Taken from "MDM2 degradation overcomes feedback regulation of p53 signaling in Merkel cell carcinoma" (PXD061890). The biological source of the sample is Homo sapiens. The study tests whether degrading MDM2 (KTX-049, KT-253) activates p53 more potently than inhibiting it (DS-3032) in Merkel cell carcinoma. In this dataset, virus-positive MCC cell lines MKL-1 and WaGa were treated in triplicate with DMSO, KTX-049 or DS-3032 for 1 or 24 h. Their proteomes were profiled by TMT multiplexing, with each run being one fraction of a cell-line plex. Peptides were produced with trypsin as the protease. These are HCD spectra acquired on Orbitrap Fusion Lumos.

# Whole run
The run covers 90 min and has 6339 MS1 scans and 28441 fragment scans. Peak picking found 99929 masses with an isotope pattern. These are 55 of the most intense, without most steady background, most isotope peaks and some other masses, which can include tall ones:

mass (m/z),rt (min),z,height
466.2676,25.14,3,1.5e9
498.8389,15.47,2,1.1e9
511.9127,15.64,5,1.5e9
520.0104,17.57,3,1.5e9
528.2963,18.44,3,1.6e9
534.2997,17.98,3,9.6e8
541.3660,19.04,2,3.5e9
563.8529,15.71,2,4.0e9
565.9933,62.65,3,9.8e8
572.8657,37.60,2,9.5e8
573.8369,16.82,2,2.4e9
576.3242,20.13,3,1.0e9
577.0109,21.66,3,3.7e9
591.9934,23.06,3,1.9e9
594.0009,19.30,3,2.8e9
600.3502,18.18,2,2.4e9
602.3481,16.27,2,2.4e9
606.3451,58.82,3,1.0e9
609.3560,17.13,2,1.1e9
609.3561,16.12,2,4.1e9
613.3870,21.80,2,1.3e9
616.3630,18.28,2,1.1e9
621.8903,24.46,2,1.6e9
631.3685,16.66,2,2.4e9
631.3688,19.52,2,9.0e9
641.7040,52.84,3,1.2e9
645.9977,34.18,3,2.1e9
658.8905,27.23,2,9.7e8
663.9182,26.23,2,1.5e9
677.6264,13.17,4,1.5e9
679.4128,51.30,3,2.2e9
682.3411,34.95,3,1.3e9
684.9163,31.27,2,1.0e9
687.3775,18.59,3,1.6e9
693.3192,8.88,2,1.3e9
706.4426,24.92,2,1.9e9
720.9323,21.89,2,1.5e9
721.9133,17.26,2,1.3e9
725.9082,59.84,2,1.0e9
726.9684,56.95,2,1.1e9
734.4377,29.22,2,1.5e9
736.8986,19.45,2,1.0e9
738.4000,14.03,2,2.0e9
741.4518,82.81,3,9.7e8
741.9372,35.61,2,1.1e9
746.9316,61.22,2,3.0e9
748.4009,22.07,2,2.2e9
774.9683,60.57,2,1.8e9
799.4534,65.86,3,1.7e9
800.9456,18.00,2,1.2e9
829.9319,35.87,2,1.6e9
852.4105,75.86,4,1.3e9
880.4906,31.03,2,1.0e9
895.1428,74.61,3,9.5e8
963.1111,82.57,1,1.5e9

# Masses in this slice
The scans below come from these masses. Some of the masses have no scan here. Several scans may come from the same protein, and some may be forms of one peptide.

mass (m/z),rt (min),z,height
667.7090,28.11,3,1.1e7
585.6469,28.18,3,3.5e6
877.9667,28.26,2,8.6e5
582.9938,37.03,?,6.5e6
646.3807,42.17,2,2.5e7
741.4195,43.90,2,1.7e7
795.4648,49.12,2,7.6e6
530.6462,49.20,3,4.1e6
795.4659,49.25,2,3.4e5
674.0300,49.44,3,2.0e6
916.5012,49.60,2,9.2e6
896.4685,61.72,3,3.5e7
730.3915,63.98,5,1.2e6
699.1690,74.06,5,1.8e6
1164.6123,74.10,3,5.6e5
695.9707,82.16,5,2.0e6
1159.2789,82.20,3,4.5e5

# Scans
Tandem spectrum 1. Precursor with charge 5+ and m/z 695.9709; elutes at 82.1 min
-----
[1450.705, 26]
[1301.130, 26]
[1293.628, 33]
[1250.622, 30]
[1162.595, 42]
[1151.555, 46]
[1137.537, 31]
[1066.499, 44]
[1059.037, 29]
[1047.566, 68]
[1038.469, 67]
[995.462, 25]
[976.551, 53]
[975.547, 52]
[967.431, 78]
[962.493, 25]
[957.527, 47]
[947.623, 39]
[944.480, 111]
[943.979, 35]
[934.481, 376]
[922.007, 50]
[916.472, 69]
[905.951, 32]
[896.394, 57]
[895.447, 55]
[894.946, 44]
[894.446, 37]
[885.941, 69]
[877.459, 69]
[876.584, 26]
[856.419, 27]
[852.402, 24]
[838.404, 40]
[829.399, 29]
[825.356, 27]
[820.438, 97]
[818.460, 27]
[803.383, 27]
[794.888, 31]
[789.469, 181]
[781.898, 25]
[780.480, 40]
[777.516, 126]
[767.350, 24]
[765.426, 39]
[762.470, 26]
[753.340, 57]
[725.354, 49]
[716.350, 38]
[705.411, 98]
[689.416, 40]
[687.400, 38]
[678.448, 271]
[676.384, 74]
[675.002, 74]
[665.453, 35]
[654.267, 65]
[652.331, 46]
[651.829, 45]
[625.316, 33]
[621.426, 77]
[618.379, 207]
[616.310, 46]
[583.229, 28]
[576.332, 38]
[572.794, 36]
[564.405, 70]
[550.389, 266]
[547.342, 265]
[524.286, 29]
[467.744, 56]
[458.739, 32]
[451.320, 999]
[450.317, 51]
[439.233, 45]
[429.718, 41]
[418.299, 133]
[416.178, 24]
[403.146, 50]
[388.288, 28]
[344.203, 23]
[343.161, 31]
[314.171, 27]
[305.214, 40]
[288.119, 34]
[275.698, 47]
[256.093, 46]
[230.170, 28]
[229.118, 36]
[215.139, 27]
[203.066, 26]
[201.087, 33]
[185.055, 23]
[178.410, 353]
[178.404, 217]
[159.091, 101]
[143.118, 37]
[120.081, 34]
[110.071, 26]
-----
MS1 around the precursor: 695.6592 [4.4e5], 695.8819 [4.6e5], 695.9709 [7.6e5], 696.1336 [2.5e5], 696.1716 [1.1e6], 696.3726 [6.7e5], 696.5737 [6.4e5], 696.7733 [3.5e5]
Suggested sequence: (tmtpro)-LEASDGGLDSAELAAELGMEHQAVVGAVK(tmtpro)
Est. probability: 99%
Other contenders: nothing close
Peaks accounted for: 110.071 [immonium H], 185.055 [internal SD-18], 201.087 [internal EA], 203.066 [internal SD], 229.118 [internal LD], 275.698 [y2^2], 288.119 [internal EAS], 305.214 [intact tag], 314.171 [internal AEL], 343.161 [internal DGGL], 403.146 [internal EASD], 418.299 [b1], 451.320 [y1], 547.342 [b2], 550.389 [y2], 618.379 [b3], 621.426 [y3], 676.384 [y17^3], 678.448 [y4], 687.400 [b4-18], 705.411 [b4], 765.426 [y12^2], 777.516 [y5], 820.438 [b5], 876.584 [y6], 877.459 [b6], 916.472 [b7-18], 922.007 [y15^2], 934.481 [b7], 947.623 [y7], 957.527 [y16^2], 1047.566 [b8], 1162.595 [b9]

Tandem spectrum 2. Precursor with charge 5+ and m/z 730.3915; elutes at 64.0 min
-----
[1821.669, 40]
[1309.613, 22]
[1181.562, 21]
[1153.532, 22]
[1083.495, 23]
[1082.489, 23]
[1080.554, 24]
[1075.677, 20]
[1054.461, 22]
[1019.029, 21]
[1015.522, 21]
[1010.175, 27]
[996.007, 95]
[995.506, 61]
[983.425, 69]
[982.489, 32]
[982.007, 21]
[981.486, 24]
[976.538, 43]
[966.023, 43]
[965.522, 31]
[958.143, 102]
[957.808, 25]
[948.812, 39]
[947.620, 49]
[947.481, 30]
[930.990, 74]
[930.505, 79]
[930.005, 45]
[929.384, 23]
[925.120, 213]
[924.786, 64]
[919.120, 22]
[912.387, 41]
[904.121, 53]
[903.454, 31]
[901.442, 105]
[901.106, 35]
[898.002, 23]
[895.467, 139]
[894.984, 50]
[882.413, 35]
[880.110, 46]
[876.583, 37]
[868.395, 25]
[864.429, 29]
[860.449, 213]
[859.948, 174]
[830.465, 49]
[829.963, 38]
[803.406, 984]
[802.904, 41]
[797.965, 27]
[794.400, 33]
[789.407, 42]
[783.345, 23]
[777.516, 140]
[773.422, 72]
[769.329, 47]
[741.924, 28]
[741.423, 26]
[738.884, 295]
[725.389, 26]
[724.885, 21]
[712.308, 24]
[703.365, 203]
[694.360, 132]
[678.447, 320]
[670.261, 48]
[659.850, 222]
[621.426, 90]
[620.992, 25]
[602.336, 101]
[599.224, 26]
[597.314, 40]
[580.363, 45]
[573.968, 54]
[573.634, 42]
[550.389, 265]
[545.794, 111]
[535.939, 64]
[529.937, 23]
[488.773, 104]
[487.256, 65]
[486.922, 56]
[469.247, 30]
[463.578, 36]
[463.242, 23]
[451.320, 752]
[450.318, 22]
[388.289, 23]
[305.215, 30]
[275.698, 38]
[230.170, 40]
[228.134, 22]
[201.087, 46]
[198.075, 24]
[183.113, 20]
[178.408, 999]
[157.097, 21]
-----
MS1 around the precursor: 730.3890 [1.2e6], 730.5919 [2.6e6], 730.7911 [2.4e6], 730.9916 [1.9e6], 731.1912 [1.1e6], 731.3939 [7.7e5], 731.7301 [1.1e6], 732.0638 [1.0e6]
Compared with scan 1, the neutral mass is about 172.10 Da heavier. Shared peaks include that scan's y1, y2, y2^2, y3, y4, y5, y6 and y7.
Suggested sequence: (tmtpro)-RLEASDGGLDSAELAAELGM(ox)EHQAVVGAVK(tmtpro)
Est. probability: 99%
Other contenders: nothing close
Peaks accounted for: 157.097 [internal VG], 201.087 [internal EA], 228.134 [internal GGL], 275.698 [y2^2], 305.215 [intact tag], 451.320 [y1], 488.773 [b6^2], 545.794 [b8^2], 550.389 [y2], 602.336 [b9^2], 621.426 [y3], 659.850 [b10^2], 678.447 [y4], 694.360 [b11-18^2], 703.365 [b11^2], 738.884 [b12^2], 741.423 [y12-64^2], 741.924 [y12-64^2 isotope], 773.422 [y12^2], 777.516 [y5], 794.400 [b13-18^2], 797.965 [y13-64^2], 803.406 [b13^2], 829.963 [y13^2], 830.465 [y13^2 isotope], 859.948 [b14^2], 860.449 [b14^2 isotope], 876.583 [y6], 895.467 [b15^2], 898.002 [y15-64^2], 901.106 [b23^3], 901.442 [b23^3 isotope], 924.786 [b24^3], 930.005 [y15^2], 930.505 [y15^2 isotope], 930.990 [b16^2], 947.620 [y7], 957.808 [b25^3], 965.522 [y16^2], 966.023 [y16^2 isotope], 976.538 [b6], 995.506 [b17^2], 996.007 [b17^2 isotope], 1075.677 [y8], 1080.554 [b19^2]

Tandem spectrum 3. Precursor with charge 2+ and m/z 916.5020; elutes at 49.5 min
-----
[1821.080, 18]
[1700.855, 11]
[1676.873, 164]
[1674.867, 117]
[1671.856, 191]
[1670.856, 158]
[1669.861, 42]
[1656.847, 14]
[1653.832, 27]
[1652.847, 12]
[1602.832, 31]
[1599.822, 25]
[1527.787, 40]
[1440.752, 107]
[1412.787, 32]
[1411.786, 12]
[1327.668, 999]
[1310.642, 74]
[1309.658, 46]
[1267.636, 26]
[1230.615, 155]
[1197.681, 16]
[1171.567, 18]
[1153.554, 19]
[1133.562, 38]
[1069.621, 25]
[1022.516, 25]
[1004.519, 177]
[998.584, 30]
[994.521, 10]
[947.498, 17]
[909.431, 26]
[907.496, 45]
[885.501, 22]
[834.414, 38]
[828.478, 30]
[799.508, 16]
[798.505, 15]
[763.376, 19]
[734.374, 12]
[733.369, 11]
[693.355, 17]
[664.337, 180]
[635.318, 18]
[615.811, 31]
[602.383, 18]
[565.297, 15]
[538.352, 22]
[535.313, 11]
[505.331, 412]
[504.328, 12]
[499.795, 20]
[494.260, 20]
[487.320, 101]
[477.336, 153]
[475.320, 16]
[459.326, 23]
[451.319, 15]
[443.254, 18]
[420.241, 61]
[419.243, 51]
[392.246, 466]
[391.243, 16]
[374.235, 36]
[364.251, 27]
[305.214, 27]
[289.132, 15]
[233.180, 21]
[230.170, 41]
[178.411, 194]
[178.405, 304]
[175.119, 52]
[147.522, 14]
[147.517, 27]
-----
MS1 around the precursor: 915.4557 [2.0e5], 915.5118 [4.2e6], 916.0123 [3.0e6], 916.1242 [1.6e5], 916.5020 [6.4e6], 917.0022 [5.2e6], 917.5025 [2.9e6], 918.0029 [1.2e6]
Suggested sequence: (tmtpro)-SIPPEGLAQSELMR
Est. probability: 99%
Other contenders: nothing close
Peaks accounted for: 175.119 [y1], 289.132 [y2-17], 305.214 [intact tag], 364.251 [a1], 392.246 [b1], 419.243 [y3], 477.336 [a2], 487.320 [b2-18], 494.260 [internal PPEGL], 505.331 [b2], 565.297 [internal PPEGLA], 602.383 [b3], 615.811 [y11^2], 635.318 [y5], 664.337 [y12^2], 763.376 [y6], 828.478 [b5], 834.414 [y7], 885.501 [b6], 907.496 [precursor-18^2], 947.498 [y8], 998.584 [b7], 1004.519 [y9], 1069.621 [b8], 1133.562 [y10], 1197.681 [b9], 1230.615 [y11], 1309.658 [y12-18], 1310.642 [y12-17], 1327.668 [y12], 1440.752 [y13]

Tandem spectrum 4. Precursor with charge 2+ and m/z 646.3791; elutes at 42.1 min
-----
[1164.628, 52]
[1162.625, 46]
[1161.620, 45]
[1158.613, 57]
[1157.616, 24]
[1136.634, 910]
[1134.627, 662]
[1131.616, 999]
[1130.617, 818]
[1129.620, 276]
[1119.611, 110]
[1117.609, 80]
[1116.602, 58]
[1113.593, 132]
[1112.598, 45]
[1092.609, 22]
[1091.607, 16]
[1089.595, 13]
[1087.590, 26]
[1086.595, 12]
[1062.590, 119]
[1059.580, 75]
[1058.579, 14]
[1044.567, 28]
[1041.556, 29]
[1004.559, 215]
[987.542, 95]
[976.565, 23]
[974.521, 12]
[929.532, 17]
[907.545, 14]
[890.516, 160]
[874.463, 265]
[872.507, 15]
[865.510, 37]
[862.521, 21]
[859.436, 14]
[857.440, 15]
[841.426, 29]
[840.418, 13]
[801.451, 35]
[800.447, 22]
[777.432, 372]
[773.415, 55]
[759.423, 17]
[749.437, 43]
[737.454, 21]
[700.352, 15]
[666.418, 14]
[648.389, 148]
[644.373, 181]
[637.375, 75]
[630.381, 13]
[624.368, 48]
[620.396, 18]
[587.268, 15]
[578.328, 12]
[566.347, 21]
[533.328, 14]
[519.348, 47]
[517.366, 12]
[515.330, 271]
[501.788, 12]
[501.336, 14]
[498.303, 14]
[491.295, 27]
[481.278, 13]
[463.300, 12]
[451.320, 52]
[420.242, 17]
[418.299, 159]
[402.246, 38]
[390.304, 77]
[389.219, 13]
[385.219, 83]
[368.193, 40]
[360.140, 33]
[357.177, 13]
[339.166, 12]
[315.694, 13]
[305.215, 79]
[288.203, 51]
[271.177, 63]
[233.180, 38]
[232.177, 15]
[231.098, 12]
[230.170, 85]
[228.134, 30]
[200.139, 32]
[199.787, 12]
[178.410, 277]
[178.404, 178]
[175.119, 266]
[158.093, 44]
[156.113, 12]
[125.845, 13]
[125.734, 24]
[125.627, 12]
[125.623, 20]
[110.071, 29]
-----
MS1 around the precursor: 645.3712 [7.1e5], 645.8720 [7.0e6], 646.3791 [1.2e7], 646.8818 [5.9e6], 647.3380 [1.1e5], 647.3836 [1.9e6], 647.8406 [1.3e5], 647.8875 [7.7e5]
Suggested sequence: (tmtpro)-ITEELNLR
Est. probability: 99%
Other contenders: nothing close
Peaks accounted for: 158.093 [y1-17], 175.119 [y1], 271.177 [y2-17], 288.203 [y2], 305.215 [intact tag], 339.166 [internal ELN-18], 357.177 [internal ELN], 360.140 [internal TEE], 385.219 [y3-17], 390.304 [a1], 402.246 [y3], 418.299 [b1], 498.303 [y4-17], 501.336 [b2-18], 515.330 [y4], 519.348 [b2], 620.396 [a3], 630.381 [b3-18], 637.375 [precursor-18^2], 644.373 [y5], 648.389 [b3], 749.437 [a4], 759.423 [b4-18], 773.415 [y6], 777.432 [b4], 857.440 [y7-17], 862.521 [a5], 872.507 [b5-18], 874.463 [y7], 890.516 [b5], 976.565 [a6], 1004.559 [b6]

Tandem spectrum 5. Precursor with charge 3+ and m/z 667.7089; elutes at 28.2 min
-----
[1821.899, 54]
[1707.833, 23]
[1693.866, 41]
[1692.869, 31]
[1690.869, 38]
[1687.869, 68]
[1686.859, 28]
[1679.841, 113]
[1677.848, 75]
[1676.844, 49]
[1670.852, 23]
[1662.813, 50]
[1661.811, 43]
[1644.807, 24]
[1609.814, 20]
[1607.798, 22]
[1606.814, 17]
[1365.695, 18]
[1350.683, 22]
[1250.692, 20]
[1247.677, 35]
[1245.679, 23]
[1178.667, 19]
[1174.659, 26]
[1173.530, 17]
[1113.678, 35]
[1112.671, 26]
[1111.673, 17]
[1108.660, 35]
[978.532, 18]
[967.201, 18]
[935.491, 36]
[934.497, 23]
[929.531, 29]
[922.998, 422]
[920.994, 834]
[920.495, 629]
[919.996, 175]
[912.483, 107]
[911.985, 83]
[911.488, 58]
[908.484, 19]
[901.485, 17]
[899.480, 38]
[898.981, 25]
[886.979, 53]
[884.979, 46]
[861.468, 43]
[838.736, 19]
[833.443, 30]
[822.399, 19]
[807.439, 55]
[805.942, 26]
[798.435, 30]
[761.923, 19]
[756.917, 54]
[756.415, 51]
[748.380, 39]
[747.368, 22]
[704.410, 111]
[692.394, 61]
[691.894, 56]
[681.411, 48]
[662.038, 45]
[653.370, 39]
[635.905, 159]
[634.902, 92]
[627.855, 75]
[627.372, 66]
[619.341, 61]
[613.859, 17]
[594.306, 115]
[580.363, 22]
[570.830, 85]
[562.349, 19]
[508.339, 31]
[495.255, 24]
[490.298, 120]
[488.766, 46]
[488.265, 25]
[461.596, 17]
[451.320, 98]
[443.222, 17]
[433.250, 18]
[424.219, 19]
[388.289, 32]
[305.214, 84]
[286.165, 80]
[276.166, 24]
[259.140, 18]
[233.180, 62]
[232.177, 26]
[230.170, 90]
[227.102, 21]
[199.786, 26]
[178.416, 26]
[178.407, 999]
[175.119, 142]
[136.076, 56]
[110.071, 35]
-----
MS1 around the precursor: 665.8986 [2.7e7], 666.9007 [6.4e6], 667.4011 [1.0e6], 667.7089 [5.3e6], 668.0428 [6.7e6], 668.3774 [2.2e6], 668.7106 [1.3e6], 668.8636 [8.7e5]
Suggested sequence: (tmtpro)-SSDNK(tmtpro)LEETLTR
Est. probability: 90%
Other contenders: nothing close
Peaks accounted for: 175.119 [y1], 259.140 [y2-17], 276.166 [y2], 305.214 [intact tag], 490.298 [y4], 570.830 [b5^2], 594.306 [b3], 619.341 [y5], 627.372 [b6^2], 662.038 [precursor-17^3], 691.894 [b7^2], 692.394 [b7^2 isotope], 704.410 [y9^2], 748.380 [y6], 756.415 [b8^2], 756.917 [b8^2 isotope], 761.923 [y10^2], 861.468 [y7]

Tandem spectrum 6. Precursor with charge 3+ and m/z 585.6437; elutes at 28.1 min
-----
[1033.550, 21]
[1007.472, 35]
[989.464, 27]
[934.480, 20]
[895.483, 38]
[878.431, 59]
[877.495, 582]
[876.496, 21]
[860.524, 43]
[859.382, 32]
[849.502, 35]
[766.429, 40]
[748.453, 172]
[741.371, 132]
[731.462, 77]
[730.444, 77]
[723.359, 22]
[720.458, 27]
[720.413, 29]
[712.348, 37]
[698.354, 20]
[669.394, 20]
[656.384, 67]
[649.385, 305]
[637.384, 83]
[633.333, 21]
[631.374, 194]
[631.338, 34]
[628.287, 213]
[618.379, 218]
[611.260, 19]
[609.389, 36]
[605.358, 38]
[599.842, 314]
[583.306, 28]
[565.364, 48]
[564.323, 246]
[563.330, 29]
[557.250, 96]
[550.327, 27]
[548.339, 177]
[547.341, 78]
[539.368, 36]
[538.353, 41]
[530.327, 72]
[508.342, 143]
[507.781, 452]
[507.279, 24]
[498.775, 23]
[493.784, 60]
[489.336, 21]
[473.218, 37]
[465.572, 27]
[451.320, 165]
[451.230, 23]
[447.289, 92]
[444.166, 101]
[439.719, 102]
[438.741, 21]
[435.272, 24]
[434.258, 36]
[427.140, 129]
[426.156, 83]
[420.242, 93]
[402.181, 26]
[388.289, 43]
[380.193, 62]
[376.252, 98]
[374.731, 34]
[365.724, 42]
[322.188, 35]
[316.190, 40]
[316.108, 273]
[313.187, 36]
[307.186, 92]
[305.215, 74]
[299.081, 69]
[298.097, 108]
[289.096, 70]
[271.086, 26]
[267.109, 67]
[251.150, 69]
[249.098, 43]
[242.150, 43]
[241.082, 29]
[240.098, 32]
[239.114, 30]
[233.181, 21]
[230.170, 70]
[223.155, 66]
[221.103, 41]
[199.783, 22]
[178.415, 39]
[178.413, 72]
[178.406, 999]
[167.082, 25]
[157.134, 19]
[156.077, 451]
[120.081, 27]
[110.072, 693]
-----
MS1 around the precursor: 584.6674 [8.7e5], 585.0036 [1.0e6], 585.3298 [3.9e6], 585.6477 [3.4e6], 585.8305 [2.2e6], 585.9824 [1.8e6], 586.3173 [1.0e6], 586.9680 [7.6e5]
Suggested sequence: (tmtpro)-AATTVEHLAIQC(cam)H
Est. probability: 99%
Other contenders: nothing close
Peaks accounted for: 110.072 [immonium H], 156.077 [y1], 223.155 [internal HL-28], 239.114 [internal EH-28], 242.150 [internal IQ], 249.098 [internal EH-18], 251.150 [internal HL], 267.109 [internal EH], 289.096 [internal QC(cam)], 298.097 [y2-18], 305.215 [intact tag], 313.187 [internal AIQ], 316.108 [y2], 322.188 [internal HLA], 376.252 [b1], 380.193 [internal EHL], 402.181 [internal IQC(cam)], 426.156 [y3-18], 427.140 [y3-17], 435.272 [internal HLAI], 439.719 [y7^2], 444.166 [y3], 447.289 [b2], 451.230 [internal EHLA], 473.218 [internal AIQC(cam)], 498.775 [b7-18^2], 507.781 [b7^2], 530.327 [b3-18], 548.339 [b3], 557.250 [y4], 564.323 [b8^2], 599.842 [b9^2], 611.260 [y5-17], 628.287 [y5], 631.374 [b4-18], 649.385 [b4], 656.384 [b10^2], 720.413 [b11^2], 720.458 [a5], 730.444 [b5-18], 741.371 [y6], 748.453 [b5], 849.502 [a6], 877.495 [b6], 878.431 [y7], 989.464 [y8-18], 1007.472 [y8]

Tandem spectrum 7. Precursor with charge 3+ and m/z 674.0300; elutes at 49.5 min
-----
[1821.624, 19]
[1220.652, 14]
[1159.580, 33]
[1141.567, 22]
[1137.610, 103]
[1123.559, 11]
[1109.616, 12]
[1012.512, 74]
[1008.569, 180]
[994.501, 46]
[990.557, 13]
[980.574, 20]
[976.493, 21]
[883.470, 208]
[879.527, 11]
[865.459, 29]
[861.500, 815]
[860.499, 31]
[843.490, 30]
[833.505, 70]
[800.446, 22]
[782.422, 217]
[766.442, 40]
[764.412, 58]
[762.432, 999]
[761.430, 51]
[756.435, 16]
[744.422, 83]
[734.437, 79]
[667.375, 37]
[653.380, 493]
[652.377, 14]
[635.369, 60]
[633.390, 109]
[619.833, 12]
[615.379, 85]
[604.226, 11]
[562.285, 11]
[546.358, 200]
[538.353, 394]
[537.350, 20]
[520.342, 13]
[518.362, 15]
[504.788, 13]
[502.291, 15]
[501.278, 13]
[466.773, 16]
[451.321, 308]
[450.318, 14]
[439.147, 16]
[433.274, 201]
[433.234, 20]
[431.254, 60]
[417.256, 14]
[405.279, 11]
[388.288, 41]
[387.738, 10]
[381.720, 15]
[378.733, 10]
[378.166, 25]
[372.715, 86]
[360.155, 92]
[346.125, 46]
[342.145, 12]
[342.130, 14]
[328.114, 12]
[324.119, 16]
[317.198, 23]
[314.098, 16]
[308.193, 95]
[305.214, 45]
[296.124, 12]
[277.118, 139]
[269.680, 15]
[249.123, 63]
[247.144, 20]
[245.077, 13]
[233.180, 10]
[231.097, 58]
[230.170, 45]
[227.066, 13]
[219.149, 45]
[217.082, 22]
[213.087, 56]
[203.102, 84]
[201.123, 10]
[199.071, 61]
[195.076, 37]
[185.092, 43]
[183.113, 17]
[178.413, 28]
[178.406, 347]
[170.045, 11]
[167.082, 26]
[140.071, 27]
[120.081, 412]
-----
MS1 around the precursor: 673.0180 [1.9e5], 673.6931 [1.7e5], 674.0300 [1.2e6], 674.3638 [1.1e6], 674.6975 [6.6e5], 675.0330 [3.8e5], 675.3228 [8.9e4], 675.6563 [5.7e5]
Suggested sequence: (tmtpro)-QLSEVFETEDSK(tmtpro)
Est. probability: 99%
Other contenders: nothing close
Peaks accounted for: 120.081 [immonium F], 183.113 [internal LS-18], 199.071 [internal SE-18], 201.123 [internal LS], 203.102 [internal ET-28], 213.087 [internal ET-18], 217.082 [internal SE], 219.149 [internal VF-28], 227.066 [internal ED-18], 231.097 [internal ET], 245.077 [internal ED], 247.144 [internal VF], 249.123 [internal FE-28], 269.680 [y2^2], 277.118 [internal FE], 305.214 [intact tag], 328.114 [internal TED-18], 346.125 [internal TED], 360.155 [internal FET-18], 378.166 [internal FET], 405.279 [a1], 433.234 [y5-18^2], 433.274 [b1], 451.321 [y1], 518.362 [a2], 520.342 [y2-18], 538.353 [y2], 546.358 [b2], 615.379 [b3-18], 633.390 [b3], 635.369 [y3-18], 653.380 [y3], 734.437 [a4], 744.422 [b4-18], 762.432 [b4], 764.412 [y4-18], 782.422 [y4], 833.505 [a5], 843.490 [b5-18], 861.500 [b5], 865.459 [y5-18], 883.470 [y5], 980.574 [a6], 990.557 [b6-18], 994.501 [y6-18], 1008.569 [b6], 1012.512 [y6], 1109.616 [a7], 1137.610 [b7], 1141.567 [y7-18], 1159.580 [y7], 1220.652 [b8-18]

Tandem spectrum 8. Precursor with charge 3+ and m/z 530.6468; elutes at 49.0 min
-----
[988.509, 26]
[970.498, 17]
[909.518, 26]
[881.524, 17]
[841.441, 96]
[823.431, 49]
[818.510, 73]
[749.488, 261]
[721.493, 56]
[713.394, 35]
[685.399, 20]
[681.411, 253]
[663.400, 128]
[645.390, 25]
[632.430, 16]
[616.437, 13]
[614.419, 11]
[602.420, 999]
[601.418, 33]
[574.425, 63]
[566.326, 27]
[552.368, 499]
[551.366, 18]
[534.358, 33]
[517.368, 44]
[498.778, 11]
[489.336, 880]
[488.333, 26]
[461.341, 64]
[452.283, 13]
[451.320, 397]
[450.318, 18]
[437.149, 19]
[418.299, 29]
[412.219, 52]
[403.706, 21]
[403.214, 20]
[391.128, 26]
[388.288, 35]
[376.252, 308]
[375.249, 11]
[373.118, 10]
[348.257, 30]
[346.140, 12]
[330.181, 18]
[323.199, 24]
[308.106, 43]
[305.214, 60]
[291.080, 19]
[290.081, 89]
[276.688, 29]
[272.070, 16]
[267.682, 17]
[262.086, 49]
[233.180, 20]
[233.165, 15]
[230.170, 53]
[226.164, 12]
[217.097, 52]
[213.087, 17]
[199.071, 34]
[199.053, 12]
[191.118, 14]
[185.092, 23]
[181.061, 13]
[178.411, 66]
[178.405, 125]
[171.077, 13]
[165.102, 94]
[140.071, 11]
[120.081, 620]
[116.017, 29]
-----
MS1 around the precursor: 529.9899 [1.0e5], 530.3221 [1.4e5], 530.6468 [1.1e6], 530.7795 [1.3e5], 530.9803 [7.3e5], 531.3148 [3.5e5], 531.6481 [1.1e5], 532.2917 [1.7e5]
Suggested sequence: (tmtpro)-AIIFC(cam)ETK(tmtpro)
Est. probability: 99%
Other contenders: nothing close
Peaks accounted for: 120.081 [immonium F], 226.164 [y1^2], 262.086 [internal C(cam)E-28], 267.682 [y2-18^2], 272.070 [internal C(cam)E-18], 276.688 [y2^2], 290.081 [internal C(cam)E], 305.214 [intact tag], 308.106 [internal FC(cam)], 348.257 [a1], 373.118 [internal C(cam)ET-18], 376.252 [b1], 391.128 [internal C(cam)ET], 412.219 [y4-18^2], 437.149 [internal FC(cam)E], 451.320 [y1], 461.341 [a2], 489.336 [b2], 534.358 [y2-18], 552.368 [y2], 574.425 [a3], 602.420 [b3], 663.400 [y3-18], 681.411 [y3], 721.493 [a4], 749.488 [b4], 823.431 [y4-18], 841.441 [y4], 881.524 [a5], 909.518 [b5], 970.498 [y5-18], 988.509 [y5]

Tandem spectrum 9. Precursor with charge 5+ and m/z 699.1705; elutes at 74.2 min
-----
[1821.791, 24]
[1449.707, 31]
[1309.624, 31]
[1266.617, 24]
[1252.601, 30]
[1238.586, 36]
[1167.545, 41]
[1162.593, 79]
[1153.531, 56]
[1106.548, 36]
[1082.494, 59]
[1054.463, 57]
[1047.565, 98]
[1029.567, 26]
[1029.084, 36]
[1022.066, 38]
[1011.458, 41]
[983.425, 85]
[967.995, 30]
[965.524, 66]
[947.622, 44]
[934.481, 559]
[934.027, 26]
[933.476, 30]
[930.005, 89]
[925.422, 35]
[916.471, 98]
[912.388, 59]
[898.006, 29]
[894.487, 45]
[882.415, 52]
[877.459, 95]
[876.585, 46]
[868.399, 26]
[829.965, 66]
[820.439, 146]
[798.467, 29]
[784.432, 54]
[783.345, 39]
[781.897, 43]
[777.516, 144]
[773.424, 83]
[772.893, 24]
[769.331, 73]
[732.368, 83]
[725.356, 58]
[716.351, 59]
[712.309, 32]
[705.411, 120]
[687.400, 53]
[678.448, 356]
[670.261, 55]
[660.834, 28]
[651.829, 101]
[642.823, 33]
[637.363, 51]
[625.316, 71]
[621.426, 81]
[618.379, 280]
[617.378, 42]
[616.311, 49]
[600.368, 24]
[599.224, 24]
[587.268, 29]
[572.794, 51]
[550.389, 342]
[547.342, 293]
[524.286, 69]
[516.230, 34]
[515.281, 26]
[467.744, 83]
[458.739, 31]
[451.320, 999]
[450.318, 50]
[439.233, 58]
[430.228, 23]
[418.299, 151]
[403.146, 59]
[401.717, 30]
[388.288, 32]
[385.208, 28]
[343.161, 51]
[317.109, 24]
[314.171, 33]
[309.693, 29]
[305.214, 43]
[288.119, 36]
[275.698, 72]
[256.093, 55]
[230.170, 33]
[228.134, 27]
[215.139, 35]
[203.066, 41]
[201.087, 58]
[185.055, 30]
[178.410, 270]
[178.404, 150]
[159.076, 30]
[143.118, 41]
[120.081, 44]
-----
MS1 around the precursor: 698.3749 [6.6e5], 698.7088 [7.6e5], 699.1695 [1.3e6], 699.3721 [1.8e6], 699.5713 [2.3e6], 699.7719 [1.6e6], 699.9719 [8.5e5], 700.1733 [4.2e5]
Relative to scan 1, the neutral mass is about 16.00 Da heavier. The peaks in common include scan 1's y1, y2, y2^2, y3, y4, y5, y6 and y7. Shifted by that mass, divided by the ion's charge: that scan's y12^2 to 773.424, y15^2 to 930.005, y16^2 to 965.524.
Suggested sequence: (tmtpro)-LEASDGGLDSAELAAELGM(ox)EHQAVVGAVK(tmtpro)
Est. probability: 99%
Other contenders: nothing close
Peaks accounted for: 159.076 [internal AS], 185.055 [internal SD-18], 201.087 [internal EA], 203.066 [internal SD], 228.134 [internal GGL], 275.698 [y2^2], 288.119 [internal EAS], 305.214 [intact tag], 314.171 [internal AEL], 317.109 [internal SDGG], 343.161 [internal DGGL], 385.208 [internal AELA], 403.146 [internal EASD], 418.299 [b1], 451.320 [y1], 547.342 [b2], 550.389 [y2], 600.368 [b3-18], 618.379 [b3], 621.426 [y3], 678.448 [y4], 687.400 [b4-18], 705.411 [b4], 773.424 [y12^2], 777.516 [y5], 820.439 [b5], 829.965 [y13^2], 876.585 [y6], 877.459 [b6], 894.487 [y14^2], 898.006 [y15-64^2], 916.471 [b7-18], 930.005 [y15^2], 934.481 [b7], 947.622 [y7], 965.524 [y16^2], 1022.066 [y17^2], 1047.565 [b8], 1162.593 [b9], 1449.707 [b12]

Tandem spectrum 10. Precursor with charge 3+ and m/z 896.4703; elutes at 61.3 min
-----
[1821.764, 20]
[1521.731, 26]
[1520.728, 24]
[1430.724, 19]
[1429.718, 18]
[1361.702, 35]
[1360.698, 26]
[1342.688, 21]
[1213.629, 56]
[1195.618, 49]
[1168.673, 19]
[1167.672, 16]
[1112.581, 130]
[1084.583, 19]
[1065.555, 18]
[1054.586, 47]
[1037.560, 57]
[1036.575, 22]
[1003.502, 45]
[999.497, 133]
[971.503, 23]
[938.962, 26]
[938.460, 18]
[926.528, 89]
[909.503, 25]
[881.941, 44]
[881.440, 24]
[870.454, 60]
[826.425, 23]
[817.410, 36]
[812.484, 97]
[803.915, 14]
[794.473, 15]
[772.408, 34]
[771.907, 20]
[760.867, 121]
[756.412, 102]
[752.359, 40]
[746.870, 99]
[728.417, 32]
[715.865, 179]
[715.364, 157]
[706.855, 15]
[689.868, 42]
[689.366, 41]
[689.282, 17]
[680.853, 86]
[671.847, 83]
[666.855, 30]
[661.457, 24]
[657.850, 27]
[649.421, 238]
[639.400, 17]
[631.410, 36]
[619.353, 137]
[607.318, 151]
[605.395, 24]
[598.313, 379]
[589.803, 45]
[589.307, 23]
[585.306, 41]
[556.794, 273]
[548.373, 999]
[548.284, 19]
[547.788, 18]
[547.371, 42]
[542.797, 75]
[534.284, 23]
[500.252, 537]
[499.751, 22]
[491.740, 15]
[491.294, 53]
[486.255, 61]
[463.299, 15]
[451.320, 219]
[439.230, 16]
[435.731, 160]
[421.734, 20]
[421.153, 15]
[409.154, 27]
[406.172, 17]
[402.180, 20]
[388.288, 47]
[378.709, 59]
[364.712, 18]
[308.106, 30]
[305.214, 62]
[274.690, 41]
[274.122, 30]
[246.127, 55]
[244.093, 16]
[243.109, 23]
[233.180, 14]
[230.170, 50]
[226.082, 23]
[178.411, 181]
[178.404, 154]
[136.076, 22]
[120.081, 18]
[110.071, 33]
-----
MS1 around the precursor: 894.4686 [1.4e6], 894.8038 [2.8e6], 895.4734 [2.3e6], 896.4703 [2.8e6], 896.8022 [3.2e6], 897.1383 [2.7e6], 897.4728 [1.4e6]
Suggested sequence: (tmtpro)-WQHNEITFC(cam)IQNYTPK(tmtpro)
Est. probability: 99%
Other contenders: nothing close
Peaks accounted for: 110.071 [immonium H], 120.081 [immonium F], 136.076 [immonium Y], 226.082 [internal NE-18], 243.109 [internal QN], 244.093 [internal NE], 246.127 [internal C(cam)I-28], 274.122 [internal C(cam)I], 274.690 [y2^2], 305.214 [intact tag], 308.106 [internal FC(cam)], 378.709 [b3^2], 402.180 [internal C(cam)IQ], 406.172 [internal QNY], 409.154 [internal TFC(cam)], 435.731 [b4^2], 451.320 [y1], 463.299 [a1], 491.294 [b1], 491.740 [b5-17^2], 500.252 [b5^2], 547.788 [b6-18^2], 548.284 [b6-17^2], 548.373 [y2], 556.794 [b6^2], 598.313 [b7-18^2], 607.318 [b7^2], 619.353 [b2], 631.410 [y3-18], 649.421 [y3], 671.847 [b8-18^2], 680.853 [b8^2], 728.417 [a3], 752.359 [b9-17^2], 756.412 [b3], 760.867 [b9^2], 794.473 [y4-18], 812.484 [y4], 817.410 [b10^2], 870.454 [b4], 881.440 [b11^2], 881.941 [b11^2 isotope], 909.503 [y5-17], 926.528 [y5], 938.460 [b12^2], 938.962 [b12^2 isotope], 971.503 [a5], 999.497 [b5], 1036.575 [y6-18], 1037.560 [y6-17], 1054.586 [y6], 1084.583 [a6], 1112.581 [b6], 1167.672 [y7], 1168.673 [y7 isotope], 1195.618 [b7-18], 1213.629 [b7], 1342.688 [b8-18], 1360.698 [b8], 1361.702 [b8 isotope], 1520.728 [b9], 1521.731 [b9 isotope]

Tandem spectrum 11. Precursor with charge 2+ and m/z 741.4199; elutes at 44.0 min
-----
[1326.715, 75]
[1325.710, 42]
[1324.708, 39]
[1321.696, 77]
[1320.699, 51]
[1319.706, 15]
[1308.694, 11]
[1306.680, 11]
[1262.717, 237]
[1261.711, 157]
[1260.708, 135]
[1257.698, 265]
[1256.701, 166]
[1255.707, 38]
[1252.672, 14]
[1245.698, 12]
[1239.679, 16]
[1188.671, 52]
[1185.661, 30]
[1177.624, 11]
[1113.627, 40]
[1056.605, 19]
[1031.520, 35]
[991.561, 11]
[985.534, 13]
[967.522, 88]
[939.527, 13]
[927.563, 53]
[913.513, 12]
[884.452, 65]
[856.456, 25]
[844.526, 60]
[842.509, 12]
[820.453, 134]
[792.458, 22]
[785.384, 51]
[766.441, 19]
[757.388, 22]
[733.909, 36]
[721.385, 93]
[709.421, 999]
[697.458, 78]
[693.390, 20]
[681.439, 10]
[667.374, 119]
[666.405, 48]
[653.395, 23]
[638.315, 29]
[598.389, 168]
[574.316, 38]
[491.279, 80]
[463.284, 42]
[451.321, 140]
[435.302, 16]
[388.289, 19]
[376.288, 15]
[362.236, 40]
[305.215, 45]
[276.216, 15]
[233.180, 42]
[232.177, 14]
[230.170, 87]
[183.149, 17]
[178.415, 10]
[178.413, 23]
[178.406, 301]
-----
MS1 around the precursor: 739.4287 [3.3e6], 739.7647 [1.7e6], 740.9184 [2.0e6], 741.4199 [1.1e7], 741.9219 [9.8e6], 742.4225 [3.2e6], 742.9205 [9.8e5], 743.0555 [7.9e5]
Suggested sequence: (tmtpro)-GEM(ox)FVFK(tmtpro)
Est. probability: 99%
Other contenders: nothing close
Peaks accounted for: 305.215 [intact tag], 362.236 [b1], 451.321 [y1], 463.284 [a2], 491.279 [b2], 574.316 [b3-64], 598.389 [y2], 638.315 [b3], 697.458 [y3], 709.421 [precursor-64^2], 721.385 [b4-64], 757.388 [a4], 785.384 [b4], 820.453 [b5-64], 844.526 [y4], 856.456 [a5], 884.452 [b5], 927.563 [y5-64], 967.522 [b6-64], 991.561 [y5], 1031.520 [b6], 1056.605 [y6-64]

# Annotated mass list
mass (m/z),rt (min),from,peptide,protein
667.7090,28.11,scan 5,(tmtpro)-SSDNK(tmtpro)LEETLTR,DDX50
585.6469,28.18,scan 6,(tmtpro)-AATTVEHLAIQC(cam)H,DDX50
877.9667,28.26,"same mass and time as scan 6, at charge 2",(tmtpro)-AATTVEHLAIQC(cam)H,DDX50
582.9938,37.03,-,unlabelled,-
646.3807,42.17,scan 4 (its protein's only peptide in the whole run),(tmtpro)-ITEELNLR,VPS72 (rests on one peptide)
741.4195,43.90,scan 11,(tmtpro)-GEM(ox)FVFK(tmtpro),MMP14 (or a close relative)
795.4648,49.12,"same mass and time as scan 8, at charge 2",(tmtpro)-AIIFC(cam)ETK(tmtpro),DDX50
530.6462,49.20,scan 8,(tmtpro)-AIIFC(cam)ETK(tmtpro),DDX50
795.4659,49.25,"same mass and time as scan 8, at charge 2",(tmtpro)-AIIFC(cam)ETK(tmtpro),DDX50
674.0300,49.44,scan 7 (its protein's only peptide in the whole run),(tmtpro)-QLSEVFETEDSK(tmtpro),CDCA3 (rests on one peptide)
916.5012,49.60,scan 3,(tmtpro)-SIPPEGLAQSELMR,FARSA
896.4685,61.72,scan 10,(tmtpro)-WQHNEITFC(cam)IQNYTPK(tmtpro),MMP14
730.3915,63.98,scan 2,(tmtpro)-RLEASDGGLDSAELAAELGM(ox)EHQAVVGAVK(tmtpro),FARSA
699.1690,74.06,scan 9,(tmtpro)-LEASDGGLDSAELAAELGM(ox)EHQAVVGAVK(tmtpro),FARSA
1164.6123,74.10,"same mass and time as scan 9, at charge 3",(tmtpro)-LEASDGGLDSAELAAELGM(ox)EHQAVVGAVK(tmtpro),FARSA
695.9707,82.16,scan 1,(tmtpro)-LEASDGGLDSAELAAELGMEHQAVVGAVK(tmtpro),FARSA
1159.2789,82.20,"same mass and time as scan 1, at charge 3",(tmtpro)-LEASDGGLDSAELAAELGMEHQAVVGAVK(tmtpro),FARSA

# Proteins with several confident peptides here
- Scans 1, 2, 3 and 9: 3 peptides of Phenylalanine--tRNA ligase alpha subunit (FARSA, Q9Y285). These scans cover residues 13-42 and 83-96 of its 508 residues.
- Scans 5, 6 and 8: 3 peptides of ATP-dependent RNA helicase DDX50 (DDX50, Q9BQ39). These scans cover residues 121-132, 358-370 and 392-399 of its 737 residues.
- Scans 10 and 11: 2 peptides of Matrix metalloproteinase-14 (MMP14, P50281). These scans cover residues 119-134 and 331-337 of its 582 residues. 1 of the peptides could also come from a close relative.